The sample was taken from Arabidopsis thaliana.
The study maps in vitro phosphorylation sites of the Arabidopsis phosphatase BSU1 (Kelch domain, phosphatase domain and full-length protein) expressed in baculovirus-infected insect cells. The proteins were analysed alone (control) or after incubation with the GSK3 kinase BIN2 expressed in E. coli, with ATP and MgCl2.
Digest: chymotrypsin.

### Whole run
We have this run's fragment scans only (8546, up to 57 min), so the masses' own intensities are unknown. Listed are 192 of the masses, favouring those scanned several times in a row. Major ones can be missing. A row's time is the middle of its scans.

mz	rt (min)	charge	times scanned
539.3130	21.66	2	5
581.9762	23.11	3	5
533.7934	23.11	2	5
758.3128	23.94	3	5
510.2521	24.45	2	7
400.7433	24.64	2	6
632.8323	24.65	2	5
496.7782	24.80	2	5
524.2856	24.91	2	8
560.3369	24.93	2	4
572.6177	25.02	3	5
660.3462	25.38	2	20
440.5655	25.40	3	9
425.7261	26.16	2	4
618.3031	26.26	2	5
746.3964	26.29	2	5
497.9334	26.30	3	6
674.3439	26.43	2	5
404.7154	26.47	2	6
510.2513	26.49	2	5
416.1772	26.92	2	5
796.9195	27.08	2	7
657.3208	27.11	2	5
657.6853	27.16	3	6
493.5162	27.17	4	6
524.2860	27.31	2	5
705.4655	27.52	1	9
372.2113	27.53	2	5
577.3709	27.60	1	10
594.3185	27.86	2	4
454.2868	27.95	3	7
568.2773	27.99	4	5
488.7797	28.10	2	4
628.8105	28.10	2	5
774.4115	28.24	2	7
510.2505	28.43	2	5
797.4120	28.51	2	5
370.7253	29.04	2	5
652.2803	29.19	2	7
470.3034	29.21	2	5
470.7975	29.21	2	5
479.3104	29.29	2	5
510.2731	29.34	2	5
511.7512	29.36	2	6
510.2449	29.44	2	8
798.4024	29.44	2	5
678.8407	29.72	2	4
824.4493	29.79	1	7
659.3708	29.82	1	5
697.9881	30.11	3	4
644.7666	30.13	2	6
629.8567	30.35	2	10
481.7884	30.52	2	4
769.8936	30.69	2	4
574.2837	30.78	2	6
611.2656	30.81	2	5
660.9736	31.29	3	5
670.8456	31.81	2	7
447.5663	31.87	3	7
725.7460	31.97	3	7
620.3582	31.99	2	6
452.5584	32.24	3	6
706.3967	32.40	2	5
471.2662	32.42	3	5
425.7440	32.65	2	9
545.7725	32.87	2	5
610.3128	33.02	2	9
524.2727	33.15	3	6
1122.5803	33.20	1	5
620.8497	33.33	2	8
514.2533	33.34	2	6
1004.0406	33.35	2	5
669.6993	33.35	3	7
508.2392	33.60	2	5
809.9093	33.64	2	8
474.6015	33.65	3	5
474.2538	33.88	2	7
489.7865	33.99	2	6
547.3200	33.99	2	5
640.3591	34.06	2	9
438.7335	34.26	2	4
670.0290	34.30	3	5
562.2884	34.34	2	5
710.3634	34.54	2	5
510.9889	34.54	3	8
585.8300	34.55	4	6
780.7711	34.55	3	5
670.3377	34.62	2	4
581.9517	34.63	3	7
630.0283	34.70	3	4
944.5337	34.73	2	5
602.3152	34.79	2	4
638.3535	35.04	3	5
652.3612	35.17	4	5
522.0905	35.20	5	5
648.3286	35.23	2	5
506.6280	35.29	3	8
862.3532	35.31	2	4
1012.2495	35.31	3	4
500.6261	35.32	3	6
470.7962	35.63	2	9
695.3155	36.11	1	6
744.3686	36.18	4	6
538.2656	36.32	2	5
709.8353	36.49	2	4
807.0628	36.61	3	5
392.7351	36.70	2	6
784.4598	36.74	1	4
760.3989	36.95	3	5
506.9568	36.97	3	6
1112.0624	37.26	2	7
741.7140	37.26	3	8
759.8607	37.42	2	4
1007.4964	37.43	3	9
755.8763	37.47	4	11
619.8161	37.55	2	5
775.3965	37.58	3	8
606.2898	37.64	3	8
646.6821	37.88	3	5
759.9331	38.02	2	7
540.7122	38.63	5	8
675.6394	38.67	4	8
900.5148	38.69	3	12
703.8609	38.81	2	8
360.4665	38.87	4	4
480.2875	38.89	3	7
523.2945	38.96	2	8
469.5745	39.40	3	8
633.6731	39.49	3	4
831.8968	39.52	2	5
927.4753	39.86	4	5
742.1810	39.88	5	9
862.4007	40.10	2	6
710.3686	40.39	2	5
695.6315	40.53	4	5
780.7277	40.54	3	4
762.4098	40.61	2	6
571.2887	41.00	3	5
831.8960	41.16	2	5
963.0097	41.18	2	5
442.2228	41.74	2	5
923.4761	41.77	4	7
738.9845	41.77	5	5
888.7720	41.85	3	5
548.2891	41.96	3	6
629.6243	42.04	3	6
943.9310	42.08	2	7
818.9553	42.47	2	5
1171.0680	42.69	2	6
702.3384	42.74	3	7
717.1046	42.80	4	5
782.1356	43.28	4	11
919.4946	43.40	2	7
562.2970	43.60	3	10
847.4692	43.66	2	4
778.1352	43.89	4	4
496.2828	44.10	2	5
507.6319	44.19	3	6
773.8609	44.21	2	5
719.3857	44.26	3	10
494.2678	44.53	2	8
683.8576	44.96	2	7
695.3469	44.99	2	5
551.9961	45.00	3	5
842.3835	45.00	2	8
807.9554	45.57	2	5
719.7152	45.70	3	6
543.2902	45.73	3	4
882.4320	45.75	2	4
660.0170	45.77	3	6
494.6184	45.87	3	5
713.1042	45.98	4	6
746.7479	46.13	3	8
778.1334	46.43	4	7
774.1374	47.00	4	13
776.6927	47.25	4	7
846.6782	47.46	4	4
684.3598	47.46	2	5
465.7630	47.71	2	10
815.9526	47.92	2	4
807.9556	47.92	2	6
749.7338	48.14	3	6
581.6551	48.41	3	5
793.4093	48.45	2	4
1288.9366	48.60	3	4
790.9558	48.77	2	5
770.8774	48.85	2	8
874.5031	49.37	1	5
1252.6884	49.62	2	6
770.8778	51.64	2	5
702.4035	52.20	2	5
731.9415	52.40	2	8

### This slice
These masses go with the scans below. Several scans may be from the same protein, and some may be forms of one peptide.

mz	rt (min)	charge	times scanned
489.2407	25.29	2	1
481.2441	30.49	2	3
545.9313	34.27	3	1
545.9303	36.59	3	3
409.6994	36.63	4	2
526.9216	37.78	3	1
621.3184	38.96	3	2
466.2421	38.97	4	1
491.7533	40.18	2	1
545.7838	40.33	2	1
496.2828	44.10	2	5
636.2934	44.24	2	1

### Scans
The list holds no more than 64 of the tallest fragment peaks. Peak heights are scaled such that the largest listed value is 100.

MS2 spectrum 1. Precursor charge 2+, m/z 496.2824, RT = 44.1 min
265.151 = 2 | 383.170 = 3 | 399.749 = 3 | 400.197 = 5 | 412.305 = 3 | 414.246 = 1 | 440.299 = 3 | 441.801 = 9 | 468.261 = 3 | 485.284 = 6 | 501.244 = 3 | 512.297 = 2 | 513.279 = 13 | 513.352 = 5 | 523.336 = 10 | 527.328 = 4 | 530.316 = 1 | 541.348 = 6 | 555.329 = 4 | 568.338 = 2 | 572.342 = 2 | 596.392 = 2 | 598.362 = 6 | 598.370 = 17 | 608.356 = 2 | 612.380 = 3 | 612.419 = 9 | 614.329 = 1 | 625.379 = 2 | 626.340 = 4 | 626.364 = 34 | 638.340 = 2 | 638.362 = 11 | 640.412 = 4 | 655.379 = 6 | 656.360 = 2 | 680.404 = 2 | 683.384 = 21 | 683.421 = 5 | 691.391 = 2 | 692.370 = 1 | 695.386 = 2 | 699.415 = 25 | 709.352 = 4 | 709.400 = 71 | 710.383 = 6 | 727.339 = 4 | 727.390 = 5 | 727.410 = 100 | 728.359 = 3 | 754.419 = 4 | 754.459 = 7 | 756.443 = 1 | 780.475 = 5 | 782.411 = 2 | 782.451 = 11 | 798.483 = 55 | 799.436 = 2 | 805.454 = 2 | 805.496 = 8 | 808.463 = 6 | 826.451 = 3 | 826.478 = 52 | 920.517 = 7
Labelled peaks: 265.151 is y2 | 805.496 is y7 | 920.517 is y8 | 400.197 is b4 | 513.279 is b5 | 626.364 is b6 | 727.410 is b7 | 826.478 is b8 | 383.170 is b4-17 | 608.356 is b6-18 | 709.400 is b7-18 | 710.383 is b7-17 | 808.463 is b8-18 | 485.284 is a5 | 598.370 is a6 | 699.415 is a7 | 798.483 is a8 | 440.299 is int. GRLI
Proposed peptides: {"ADGRLITVF": "99%"}

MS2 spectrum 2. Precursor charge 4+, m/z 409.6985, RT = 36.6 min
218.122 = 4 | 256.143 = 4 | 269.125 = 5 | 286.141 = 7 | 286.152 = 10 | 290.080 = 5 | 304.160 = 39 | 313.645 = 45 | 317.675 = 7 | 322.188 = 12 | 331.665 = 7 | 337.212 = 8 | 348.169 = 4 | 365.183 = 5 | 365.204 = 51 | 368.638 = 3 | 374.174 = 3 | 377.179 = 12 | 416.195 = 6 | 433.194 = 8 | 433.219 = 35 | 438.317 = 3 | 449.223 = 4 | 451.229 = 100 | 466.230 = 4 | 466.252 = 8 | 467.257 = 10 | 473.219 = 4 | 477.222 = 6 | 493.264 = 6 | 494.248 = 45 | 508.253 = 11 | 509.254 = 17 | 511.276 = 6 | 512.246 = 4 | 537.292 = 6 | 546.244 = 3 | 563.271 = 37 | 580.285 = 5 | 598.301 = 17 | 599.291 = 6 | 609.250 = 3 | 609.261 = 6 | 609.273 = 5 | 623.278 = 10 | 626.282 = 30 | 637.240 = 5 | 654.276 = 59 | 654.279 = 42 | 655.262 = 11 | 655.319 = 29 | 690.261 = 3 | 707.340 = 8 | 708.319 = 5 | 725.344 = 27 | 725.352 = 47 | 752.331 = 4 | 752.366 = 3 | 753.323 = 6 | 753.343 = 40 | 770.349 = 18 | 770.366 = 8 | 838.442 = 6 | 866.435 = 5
Labelled peaks: 322.188 is y2 | 451.229 is y3 | 598.301 is y4 | 655.319 is y5 | 770.349 is y6 | 365.204 is b3 | 494.248 is b4 | 654.279 is b5 | 753.343 is b6 | 377.179 is b6^2 | 866.435 is b7 | 433.219 is y3-18 | 580.285 is y4-18 | 752.331 is y6-18 | 753.323 is y6-17 | 477.222 is b4-17 | 337.212 is a3 | 466.252 is a4 | 626.282 is a5 | 725.352 is a6 | 286.141 is int. IDG | 286.152 is int. ER | 290.080 is int. EC[+57.0215]
Proposed peptides: {"RAHEC[+57.0215]VIDGFERF": "99%"}

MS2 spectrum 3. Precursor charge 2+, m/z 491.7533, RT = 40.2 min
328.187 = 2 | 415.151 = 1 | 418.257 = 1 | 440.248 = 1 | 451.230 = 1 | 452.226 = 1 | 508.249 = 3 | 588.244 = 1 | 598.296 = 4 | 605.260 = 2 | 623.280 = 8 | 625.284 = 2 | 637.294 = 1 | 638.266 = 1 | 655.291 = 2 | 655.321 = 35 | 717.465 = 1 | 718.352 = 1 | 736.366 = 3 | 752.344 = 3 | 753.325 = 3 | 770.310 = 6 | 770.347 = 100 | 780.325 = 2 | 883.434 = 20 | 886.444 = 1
Relative to scan 2, this peptide measures about 653.27 Da lighter. Recurring here: that scan's y3, y4, y5 and y6.
Labelled peaks: 451.230 is y3 | 598.296 is y4 | 655.321 is y5 | 770.347 is y6 | 883.434 is y7 | 328.187 is b3 | 752.344 is y6-18 | 753.325 is y6-17
Proposed peptides: {"VIDGFERF": "99%"}

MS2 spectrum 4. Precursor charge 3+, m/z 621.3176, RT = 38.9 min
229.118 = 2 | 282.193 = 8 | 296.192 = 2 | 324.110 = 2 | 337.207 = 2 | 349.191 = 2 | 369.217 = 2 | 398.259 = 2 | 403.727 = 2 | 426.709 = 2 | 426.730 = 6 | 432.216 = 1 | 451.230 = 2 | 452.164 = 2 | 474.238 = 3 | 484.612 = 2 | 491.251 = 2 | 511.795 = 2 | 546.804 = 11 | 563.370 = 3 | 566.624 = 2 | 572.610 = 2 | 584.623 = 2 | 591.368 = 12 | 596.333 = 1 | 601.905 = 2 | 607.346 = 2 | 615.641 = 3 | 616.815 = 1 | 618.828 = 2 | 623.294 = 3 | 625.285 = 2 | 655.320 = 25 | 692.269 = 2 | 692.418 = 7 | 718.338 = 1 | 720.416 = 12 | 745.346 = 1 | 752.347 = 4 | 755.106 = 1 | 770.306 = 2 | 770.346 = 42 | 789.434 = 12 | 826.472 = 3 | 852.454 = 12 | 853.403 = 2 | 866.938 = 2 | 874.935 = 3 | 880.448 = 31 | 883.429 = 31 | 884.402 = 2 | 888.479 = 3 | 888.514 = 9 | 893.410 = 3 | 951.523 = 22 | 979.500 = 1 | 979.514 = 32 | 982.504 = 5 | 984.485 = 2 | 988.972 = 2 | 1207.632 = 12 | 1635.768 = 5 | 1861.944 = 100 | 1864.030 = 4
Against scan 2, this peptide measures about 226.17 Da heavier. Recurring here: scan 2's y3, y5 and y6. Moved by the same mass: scan 2's b3 to 591.368 (b5 here), b4 to 720.416 (b6 here), b5 to 880.448 (b7 here), b6 to 979.514 (b8 here).
Labelled peaks: 451.230 is y3 | 655.320 is y5 | 770.346 is y6 | 883.429 is y7 | 982.504 is y8 | 1635.768 is y13 | 874.935 is y14^2 | 591.368 is b5 | 296.192 is b5^2 | 720.416 is b6 | 880.448 is b7 | 979.514 is b8 | 546.804 is b9^2 | 1207.632 is b10 | 752.347 is y6-18 | 432.216 is b7-17^2 | 692.418 is a6 | 852.454 is a7 | 951.523 is a8 | 615.641 is p-17^3 | 1861.944 is p | 229.118 is int. ID
Proposed peptides: {"ILRAHEC[+57.0215]VIDGFERF": "99%"}

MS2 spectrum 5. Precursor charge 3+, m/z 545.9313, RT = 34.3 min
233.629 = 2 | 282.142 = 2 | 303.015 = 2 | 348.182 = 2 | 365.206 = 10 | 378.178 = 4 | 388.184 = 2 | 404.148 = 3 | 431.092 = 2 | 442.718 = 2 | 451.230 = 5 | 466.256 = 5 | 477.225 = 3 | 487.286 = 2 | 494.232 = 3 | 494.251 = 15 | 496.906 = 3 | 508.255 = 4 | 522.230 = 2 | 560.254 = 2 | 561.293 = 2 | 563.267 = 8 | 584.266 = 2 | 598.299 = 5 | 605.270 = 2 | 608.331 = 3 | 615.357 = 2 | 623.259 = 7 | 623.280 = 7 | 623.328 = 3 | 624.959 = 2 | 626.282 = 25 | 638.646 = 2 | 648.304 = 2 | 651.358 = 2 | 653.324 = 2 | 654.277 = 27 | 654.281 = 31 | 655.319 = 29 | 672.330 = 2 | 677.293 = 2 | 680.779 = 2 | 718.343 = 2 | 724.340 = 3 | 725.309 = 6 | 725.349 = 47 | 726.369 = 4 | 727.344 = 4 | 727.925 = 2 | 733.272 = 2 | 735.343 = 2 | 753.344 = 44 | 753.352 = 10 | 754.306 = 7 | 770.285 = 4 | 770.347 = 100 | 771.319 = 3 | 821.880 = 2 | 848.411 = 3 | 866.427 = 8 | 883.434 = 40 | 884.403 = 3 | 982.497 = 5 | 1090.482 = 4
The same neutral mass as scan 2, at another charge, but 2 min earlier. The peaks in common include scan 2's b4, b5, b6, b7, y3, y4, y5 and y6.
Labelled peaks: 451.230 is y3 | 598.299 is y4 | 655.319 is y5 | 770.347 is y6 | 883.434 is y7 | 982.497 is y8 | 365.206 is b3 | 494.251 is b4 | 654.277 is b5 | 753.344 is b6 | 866.427 is b7 | 477.225 is b4-17 | 848.411 is b7-18 | 584.266 is b10-18^2 | 626.282 is a5 | 725.349 is a6
Proposed peptides: {"RAHEC[+57.0215]VIDGFERF": "99%"}

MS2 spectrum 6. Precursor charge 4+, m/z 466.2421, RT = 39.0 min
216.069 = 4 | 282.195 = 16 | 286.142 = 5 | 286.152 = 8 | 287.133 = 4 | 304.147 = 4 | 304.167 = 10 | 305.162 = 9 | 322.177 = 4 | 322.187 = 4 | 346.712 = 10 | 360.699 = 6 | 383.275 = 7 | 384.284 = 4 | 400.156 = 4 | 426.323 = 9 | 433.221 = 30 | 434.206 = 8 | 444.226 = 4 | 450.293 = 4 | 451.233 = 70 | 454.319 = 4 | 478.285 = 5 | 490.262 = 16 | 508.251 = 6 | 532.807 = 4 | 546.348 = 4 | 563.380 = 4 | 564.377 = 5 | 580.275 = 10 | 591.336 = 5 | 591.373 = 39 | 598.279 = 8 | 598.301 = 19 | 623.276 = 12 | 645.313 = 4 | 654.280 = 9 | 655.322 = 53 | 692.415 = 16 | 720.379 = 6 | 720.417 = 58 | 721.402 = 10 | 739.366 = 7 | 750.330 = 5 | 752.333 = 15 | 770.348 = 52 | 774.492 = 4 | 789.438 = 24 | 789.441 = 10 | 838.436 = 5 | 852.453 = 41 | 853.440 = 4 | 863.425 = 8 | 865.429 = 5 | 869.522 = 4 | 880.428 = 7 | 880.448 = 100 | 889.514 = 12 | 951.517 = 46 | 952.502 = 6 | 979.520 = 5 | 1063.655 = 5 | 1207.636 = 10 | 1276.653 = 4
Same neutral mass as scan 4, at another charge and at about the same time. Shared peaks include that scan's b5, b6, b7, b8, b10, y3, y5 and y6.
Labelled peaks: 322.187 is y2 | 451.233 is y3 | 598.301 is y4 | 655.322 is y5 | 770.348 is y6 | 383.275 is b3 | 454.319 is b4 | 591.373 is b5 | 720.417 is b6 | 880.448 is b7 | 979.520 is b8 | 490.262 is b8^2 | 1207.636 is b10 | 305.162 is y2-17 | 433.221 is y3-18 | 434.206 is y3-17 | 752.333 is y6-18 | 865.429 is y7-18 | 863.425 is b7-17 | 426.323 is a4 | 563.380 is a5 | 852.453 is a7 | 951.517 is a8 | 286.142 is int. IDG | 286.152 is int. ER
Proposed peptides: {"ILRAHEC[+57.0215]VIDGFERF": "99%"}

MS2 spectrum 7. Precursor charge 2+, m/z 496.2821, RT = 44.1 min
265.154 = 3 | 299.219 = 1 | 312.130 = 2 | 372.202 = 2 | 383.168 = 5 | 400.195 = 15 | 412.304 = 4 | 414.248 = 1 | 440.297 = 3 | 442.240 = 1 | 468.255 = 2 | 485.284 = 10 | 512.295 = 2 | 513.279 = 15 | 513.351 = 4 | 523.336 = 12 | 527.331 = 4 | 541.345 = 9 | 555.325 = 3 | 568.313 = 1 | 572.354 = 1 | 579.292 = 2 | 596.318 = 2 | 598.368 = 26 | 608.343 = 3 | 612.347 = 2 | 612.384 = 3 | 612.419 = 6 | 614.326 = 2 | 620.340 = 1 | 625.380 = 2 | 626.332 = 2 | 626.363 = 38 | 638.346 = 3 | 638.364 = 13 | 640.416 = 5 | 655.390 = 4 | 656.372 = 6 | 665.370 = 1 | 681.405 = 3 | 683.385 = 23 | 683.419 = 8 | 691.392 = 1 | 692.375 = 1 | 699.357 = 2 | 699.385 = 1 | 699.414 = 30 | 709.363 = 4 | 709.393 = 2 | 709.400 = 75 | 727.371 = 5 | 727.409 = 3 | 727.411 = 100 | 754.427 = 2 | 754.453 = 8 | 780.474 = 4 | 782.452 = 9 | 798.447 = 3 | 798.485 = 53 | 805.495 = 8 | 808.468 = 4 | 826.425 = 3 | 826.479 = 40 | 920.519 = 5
The same precursor as scan 1 and at about the same time. Recurring here: scan 1's b4, b5, b6, b7, b8, y2, y7 and y8.
Labelled peaks: 265.154 is y2 | 805.495 is y7 | 920.519 is y8 | 400.195 is b4 | 513.279 is b5 | 626.363 is b6 | 727.409 is b7 | 826.479 is b8 | 383.168 is b4-17 | 709.400 is b7-18 | 808.468 is b8-18 | 372.202 is a4 | 485.284 is a5 | 598.368 is a6 | 699.414 is a7 | 798.485 is a8 | 440.297 is int. GRLI | 442.240 is int. DGRL
Proposed peptides: {"ADGRLITVF": "99%"}

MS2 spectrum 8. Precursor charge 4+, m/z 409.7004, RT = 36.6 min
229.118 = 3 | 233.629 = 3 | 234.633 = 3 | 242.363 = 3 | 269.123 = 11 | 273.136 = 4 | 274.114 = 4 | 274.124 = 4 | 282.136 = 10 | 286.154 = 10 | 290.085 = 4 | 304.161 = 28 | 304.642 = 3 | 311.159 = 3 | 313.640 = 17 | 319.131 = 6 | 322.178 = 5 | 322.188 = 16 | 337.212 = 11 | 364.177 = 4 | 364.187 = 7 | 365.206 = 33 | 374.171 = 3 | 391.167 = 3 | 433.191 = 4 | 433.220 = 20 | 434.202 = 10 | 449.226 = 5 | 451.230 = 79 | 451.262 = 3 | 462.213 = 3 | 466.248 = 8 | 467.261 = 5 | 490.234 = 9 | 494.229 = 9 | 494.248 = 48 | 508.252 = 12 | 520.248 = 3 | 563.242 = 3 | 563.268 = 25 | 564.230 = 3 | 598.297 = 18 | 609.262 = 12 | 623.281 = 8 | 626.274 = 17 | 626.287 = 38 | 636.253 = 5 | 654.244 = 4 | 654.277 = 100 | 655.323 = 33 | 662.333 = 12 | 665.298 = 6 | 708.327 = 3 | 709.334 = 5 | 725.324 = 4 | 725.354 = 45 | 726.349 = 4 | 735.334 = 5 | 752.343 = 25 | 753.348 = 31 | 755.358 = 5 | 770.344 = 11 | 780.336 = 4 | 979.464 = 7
The same neutral mass as scan 5, in a different charge state, but 2 min later. Recurring here: that scan's b3, b4, b5, b6, y3, y4, y5 and y6.
Labelled peaks: 322.188 is y2 | 451.230 is y3 | 598.297 is y4 | 655.323 is y5 | 770.344 is y6 | 365.206 is b3 | 494.248 is b4 | 654.277 is b5 | 753.348 is b6 | 433.220 is y3-18 | 434.202 is y3-17 | 752.343 is y6-18 | 319.131 is b5-17^2 | 735.334 is b6-18 | 337.212 is a3 | 626.287 is a5 | 725.354 is a6 | 229.118 is int. ID | 286.154 is int. ER
Proposed peptides: {"RAHEC[+57.0215]VIDGFERF": "99%"}

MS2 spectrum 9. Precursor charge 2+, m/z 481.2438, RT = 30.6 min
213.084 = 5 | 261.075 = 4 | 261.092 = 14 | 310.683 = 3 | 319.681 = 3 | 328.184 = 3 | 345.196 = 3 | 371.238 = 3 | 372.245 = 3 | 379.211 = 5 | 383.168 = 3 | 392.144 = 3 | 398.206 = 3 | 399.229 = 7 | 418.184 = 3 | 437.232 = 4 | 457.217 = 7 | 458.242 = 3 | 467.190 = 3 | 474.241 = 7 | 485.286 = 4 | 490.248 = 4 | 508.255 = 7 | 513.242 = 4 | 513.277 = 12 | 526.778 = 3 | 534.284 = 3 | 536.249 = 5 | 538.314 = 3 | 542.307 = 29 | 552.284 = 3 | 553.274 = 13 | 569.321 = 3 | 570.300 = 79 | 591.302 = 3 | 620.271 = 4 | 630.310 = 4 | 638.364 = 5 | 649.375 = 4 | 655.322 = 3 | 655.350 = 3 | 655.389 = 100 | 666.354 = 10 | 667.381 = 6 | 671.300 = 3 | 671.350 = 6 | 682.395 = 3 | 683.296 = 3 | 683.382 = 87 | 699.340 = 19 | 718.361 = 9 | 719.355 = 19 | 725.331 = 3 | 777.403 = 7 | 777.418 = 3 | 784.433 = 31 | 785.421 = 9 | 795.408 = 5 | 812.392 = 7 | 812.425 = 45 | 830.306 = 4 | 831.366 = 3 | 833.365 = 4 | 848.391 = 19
Labelled peaks: 719.355 is y6 | 848.391 is y7 | 513.277 is b4 | 570.300 is b5 | 683.382 is b6 | 812.425 is b7 | 261.092 is y2-18 | 831.366 is y7-17 | 552.284 is b5-18 | 553.274 is b5-17 | 666.354 is b6-17 | 398.206 is b7-17^2 | 371.238 is a3 | 542.307 is a5 | 655.389 is a6 | 784.433 is a7 | 457.217 is int. ERNG
Proposed peptides: {"LERNGLEM": "99%"}

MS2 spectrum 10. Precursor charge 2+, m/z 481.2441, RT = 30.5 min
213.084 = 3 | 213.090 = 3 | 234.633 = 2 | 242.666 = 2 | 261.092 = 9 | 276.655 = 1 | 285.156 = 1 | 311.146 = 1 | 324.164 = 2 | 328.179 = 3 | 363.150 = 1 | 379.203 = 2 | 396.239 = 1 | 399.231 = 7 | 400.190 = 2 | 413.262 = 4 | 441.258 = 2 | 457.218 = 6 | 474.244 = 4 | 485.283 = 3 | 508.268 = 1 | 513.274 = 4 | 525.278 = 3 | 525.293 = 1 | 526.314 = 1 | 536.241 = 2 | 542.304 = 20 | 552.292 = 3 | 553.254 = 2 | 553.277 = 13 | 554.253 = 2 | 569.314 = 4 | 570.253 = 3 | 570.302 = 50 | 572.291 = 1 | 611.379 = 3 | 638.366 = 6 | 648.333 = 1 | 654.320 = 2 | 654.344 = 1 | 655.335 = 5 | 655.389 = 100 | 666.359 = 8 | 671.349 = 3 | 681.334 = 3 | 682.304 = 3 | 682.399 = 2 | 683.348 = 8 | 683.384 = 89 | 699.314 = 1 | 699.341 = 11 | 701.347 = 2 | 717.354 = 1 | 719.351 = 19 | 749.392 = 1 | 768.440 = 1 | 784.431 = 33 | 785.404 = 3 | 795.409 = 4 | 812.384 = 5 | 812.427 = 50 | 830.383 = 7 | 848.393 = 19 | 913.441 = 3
Same precursor as scan 9 and at about the same time. Recurring here: that scan's b4, b5, b6, b7, y6 and y7.
Labelled peaks: 719.351 is y6 | 848.393 is y7 | 399.231 is b3 | 513.274 is b4 | 570.302 is b5 | 683.384 is b6 | 812.427 is b7 | 261.092 is y2-18 | 830.383 is y7-18 | 552.292 is b5-18 | 553.277 is b5-17 | 666.359 is b6-17 | 485.283 is a4 | 542.304 is a5 | 655.389 is a6 | 784.431 is a7 | 285.156 is int. NGL | 441.258 is int. RNGL | 457.218 is int. ERNG
Proposed peptides: {"LERNGLEM": "99%"}

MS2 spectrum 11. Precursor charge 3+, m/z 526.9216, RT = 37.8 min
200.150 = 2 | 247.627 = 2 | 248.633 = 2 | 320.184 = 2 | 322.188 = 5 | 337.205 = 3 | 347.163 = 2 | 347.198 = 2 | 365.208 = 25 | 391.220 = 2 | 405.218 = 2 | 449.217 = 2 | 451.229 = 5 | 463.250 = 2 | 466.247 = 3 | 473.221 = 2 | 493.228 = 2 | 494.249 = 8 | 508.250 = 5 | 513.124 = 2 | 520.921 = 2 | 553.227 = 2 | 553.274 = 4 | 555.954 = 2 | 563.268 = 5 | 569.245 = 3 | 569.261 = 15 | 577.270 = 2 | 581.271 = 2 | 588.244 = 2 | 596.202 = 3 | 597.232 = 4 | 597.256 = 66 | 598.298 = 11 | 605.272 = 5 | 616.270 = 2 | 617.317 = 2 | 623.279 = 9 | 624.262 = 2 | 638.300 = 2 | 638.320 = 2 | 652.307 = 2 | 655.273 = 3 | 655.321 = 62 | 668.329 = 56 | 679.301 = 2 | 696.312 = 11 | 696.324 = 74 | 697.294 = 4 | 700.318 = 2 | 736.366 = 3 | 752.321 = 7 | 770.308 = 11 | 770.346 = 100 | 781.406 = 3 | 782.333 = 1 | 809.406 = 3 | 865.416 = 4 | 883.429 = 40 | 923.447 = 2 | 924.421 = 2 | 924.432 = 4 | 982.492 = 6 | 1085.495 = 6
Relative to scan 2, this peptide measures about 57.02 Da lighter. Shared peaks include scan 2's b3, b4, y2, y3, y4, y5 and y6. Moved by the same mass: that scan's b5 to 597.256, b6 to 696.324, b7 to 809.406.
Labelled peaks: 322.188 is y2 | 451.229 is y3 | 598.298 is y4 | 655.321 is y5 | 770.346 is y6 | 883.429 is y7 | 982.492 is y8 | 1085.495 is y9 | 365.208 is b3 | 494.249 is b4 | 247.627 is b4^2 | 597.256 is b5 | 696.324 is b6 | 809.406 is b7 | 924.432 is b8 | 581.271 is y4-17 | 638.300 is y5-17 | 865.416 is y7-18 | 347.198 is b3-18 | 679.301 is b6-17 | 200.150 is a2 | 337.205 is a3 | 569.261 is a5 | 668.329 is a6 | 520.921 is p-18^3
Proposed peptides: {"RAHECVIDGFERF": "99%"}

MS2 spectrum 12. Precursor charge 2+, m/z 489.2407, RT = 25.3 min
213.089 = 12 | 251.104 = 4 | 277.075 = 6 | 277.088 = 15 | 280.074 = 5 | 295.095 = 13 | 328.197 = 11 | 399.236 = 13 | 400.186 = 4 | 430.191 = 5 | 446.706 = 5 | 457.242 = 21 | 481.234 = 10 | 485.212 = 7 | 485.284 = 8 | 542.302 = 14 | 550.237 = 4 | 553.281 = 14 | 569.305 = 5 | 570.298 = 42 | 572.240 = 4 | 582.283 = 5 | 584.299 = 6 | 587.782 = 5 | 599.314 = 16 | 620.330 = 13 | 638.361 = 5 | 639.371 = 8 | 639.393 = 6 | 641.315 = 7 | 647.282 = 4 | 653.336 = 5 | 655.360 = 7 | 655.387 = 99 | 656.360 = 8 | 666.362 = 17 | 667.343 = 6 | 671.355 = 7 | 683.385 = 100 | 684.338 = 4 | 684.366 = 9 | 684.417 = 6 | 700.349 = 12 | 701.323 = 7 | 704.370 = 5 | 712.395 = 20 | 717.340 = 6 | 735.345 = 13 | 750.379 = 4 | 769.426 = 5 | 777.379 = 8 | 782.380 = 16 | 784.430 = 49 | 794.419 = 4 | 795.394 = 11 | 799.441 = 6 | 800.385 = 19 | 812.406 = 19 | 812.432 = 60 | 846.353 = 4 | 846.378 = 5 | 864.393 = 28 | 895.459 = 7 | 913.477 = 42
Relative to scan 10, this peptide measures about 15.99 Da heavier. Recurring here: scan 10's b3, b5, b6 and b7. Moved by the same mass: scan 10's y6 to 735.345, y7 to 864.393.
Labelled peaks: 295.095 is y2 | 735.345 is y6 | 864.393 is y7 | 399.236 is b3 | 570.298 is b5 | 683.385 is b6 | 812.432 is b7 | 277.088 is y2-18 | 717.340 is y6-18 | 846.378 is y7-18 | 553.281 is b5-17 | 666.362 is b6-17 | 794.419 is b7-18 | 795.394 is b7-17 | 542.302 is a5 | 655.387 is a6 | 784.430 is a7 | 457.242 is p-64^2
Proposed peptides: {"LERNGLEM[+15.9949]": "99%"}

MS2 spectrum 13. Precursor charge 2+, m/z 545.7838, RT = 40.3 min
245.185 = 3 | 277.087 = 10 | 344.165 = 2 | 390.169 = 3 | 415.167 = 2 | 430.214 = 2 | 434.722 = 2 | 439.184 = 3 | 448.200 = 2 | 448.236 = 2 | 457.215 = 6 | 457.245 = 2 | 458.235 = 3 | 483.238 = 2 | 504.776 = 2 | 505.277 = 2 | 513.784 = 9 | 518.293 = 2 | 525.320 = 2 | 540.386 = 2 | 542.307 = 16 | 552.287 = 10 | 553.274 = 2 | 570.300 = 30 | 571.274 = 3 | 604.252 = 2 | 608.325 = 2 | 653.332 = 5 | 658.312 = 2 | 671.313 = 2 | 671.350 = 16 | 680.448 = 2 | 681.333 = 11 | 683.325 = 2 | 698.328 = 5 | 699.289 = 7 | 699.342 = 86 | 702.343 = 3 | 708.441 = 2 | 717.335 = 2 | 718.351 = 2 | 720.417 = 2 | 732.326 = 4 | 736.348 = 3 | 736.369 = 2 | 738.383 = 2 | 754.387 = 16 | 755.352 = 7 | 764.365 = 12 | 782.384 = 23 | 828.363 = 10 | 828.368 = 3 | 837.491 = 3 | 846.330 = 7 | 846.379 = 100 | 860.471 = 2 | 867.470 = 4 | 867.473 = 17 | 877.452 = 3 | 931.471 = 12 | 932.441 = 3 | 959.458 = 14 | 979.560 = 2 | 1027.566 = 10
Labelled peaks: 245.185 is y2 | 457.215 is b4 | 570.300 is b5 | 699.342 is b6 | 846.379 is b7 | 959.458 is b8 | 552.287 is b5-18 | 553.274 is b5-17 | 681.333 is b6-18 | 782.384 is b7-64 | 828.368 is b7-18 | 542.307 is a5 | 671.350 is a6 | 931.471 is a8 | 513.784 is p-64^2 | 277.087 is int. EM[+15.9949] | 390.169 is int. LEM[+15.9949]
Proposed peptides: {"ERNGLEM[+15.9949]IL": "99%"}

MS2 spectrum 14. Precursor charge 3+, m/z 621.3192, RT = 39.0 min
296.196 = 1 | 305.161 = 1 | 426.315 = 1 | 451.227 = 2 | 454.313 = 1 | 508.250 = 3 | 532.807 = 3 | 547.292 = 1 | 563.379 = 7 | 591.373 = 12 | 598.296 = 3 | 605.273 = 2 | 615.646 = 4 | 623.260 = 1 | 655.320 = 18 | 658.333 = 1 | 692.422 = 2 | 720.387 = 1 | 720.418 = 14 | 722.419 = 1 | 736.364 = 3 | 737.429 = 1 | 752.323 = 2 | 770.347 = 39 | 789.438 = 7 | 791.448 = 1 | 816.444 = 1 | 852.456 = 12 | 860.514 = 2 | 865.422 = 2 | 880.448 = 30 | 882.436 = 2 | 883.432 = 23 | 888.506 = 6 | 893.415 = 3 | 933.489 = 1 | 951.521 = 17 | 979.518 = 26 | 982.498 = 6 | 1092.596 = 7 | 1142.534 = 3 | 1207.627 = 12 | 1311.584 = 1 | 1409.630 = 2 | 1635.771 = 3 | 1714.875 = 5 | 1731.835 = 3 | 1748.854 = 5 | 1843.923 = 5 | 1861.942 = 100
The same neutral mass as scan 6, in a different charge state and at about the same time. Shared peaks include that scan's b6, b7, b8, b10, y3, y4, y5 and y6.
Labelled peaks: 451.227 is y3 | 598.296 is y4 | 655.320 is y5 | 770.347 is y6 | 883.432 is y7 | 982.498 is y8 | 1142.534 is y9 | 1635.771 is y13 | 1748.854 is y14 | 454.313 is b4 | 591.373 is b5 | 720.418 is b6 | 880.448 is b7 | 979.518 is b8 | 1092.596 is b9 | 1207.627 is b10 | 305.161 is y2-17 | 865.422 is y7-18 | 1731.835 is y14-17 | 563.379 is a5 | 692.422 is a6 | 852.456 is a7 | 951.521 is a8 | 615.646 is p-17^3 | 1861.942 is p
Proposed peptides: {"ILRAHEC[+57.0215]VIDGFERF": "99%"}

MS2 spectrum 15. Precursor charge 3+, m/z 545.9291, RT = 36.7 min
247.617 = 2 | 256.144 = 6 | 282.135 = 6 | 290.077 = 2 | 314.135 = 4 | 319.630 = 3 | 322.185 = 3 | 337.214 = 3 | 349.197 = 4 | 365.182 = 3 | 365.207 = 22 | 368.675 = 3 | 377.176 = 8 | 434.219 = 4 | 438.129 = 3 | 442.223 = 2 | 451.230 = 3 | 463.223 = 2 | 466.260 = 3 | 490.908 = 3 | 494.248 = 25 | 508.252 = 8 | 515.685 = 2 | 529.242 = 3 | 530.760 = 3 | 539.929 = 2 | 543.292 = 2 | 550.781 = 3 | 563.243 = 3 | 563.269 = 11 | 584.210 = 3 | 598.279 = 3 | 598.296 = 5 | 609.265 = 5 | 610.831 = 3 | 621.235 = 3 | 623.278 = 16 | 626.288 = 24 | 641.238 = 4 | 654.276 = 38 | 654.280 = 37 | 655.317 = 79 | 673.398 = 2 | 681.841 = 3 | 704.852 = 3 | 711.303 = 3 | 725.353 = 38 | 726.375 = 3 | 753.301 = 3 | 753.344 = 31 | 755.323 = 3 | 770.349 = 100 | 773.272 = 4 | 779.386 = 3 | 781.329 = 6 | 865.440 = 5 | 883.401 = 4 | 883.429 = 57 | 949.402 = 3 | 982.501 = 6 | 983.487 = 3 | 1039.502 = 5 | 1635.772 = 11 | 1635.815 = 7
The same neutral mass as scan 2, at another charge and at about the same time. Recurring here: scan 2's b5, b6, b6^2, y2, y3, y4, y5 and y6.
Labelled peaks: 322.185 is y2 | 451.230 is y3 | 598.296 is y4 | 655.317 is y5 | 770.349 is y6 | 883.429 is y7 | 442.223 is y7^2 | 982.501 is y8 | 365.207 is b3 | 494.248 is b4 | 654.276 is b5 | 753.344 is b6 | 377.176 is b6^2 | 337.214 is a3 | 725.353 is a6 | 539.929 is p-18^3 | 1635.772 is p
Proposed peptides: {"RAHEC[+57.0215]VIDGFERF": "99%"}

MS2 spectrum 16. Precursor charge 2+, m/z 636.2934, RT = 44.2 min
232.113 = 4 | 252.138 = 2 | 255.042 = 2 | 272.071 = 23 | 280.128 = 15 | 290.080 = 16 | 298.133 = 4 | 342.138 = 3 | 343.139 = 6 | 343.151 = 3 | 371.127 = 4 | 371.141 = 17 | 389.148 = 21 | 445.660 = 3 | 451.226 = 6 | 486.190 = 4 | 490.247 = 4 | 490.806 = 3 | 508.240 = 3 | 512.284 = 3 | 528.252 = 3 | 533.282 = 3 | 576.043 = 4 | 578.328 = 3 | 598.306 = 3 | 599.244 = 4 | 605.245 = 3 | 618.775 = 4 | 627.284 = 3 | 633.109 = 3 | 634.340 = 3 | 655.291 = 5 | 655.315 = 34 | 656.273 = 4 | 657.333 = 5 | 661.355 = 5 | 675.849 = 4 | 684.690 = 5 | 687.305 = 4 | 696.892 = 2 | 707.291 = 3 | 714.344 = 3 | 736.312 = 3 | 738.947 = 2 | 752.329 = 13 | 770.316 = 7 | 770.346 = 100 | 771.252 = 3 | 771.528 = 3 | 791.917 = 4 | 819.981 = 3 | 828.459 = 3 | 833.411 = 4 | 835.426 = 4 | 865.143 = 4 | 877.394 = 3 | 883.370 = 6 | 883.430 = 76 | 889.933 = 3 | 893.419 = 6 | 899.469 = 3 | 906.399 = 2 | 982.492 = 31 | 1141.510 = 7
Against scan 3, the neutral mass is about 289.08 Da heavier. Shared peaks include that scan's y3, y4, y5, y6 and y7.
Labelled peaks: 451.226 is y3 | 598.306 is y4 | 655.315 is y5 | 770.346 is y6 | 883.430 is y7 | 982.492 is y8 | 290.080 is b2 | 389.148 is b3 | 752.329 is y6-18 | 272.071 is b2-18 | 371.141 is b3-18 | 599.244 is b5-18 | 656.273 is b6-18 | 627.284 is p-18^2
Proposed peptides: {"EC[+57.0215]VIDGFERF": "99%"}

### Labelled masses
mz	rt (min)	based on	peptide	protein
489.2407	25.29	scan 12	LERNGLEM[+15.9949]	BSU1
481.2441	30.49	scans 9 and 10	LERNGLEM	BSU1
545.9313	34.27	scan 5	RAHEC[+57.0215]VIDGFERF	BSU1
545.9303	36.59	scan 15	RAHEC[+57.0215]VIDGFERF	BSU1
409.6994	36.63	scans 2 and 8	RAHEC[+57.0215]VIDGFERF	BSU1
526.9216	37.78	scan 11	RAHECVIDGFERF	BSU1
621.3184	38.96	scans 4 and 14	ILRAHEC[+57.0215]VIDGFERF	BSU1
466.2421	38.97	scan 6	ILRAHEC[+57.0215]VIDGFERF	BSU1
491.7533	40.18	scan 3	VIDGFERF	BSU1
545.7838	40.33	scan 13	ERNGLEM[+15.9949]IL	BSU1
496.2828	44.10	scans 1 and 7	ADGRLITVF	BSU1
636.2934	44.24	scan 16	EC[+57.0215]VIDGFERF	BSU1

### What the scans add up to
- Scans 1, 2, 3, 4, 5, 6, 7, 8, 9, 10, 11, 12, 13, 14, 15 and 16: 7 peptides of Serine/threonine-protein phosphatase BSU1 (BSU1, Q9LR78). These scans cover residues 695-726 of its 793 residues.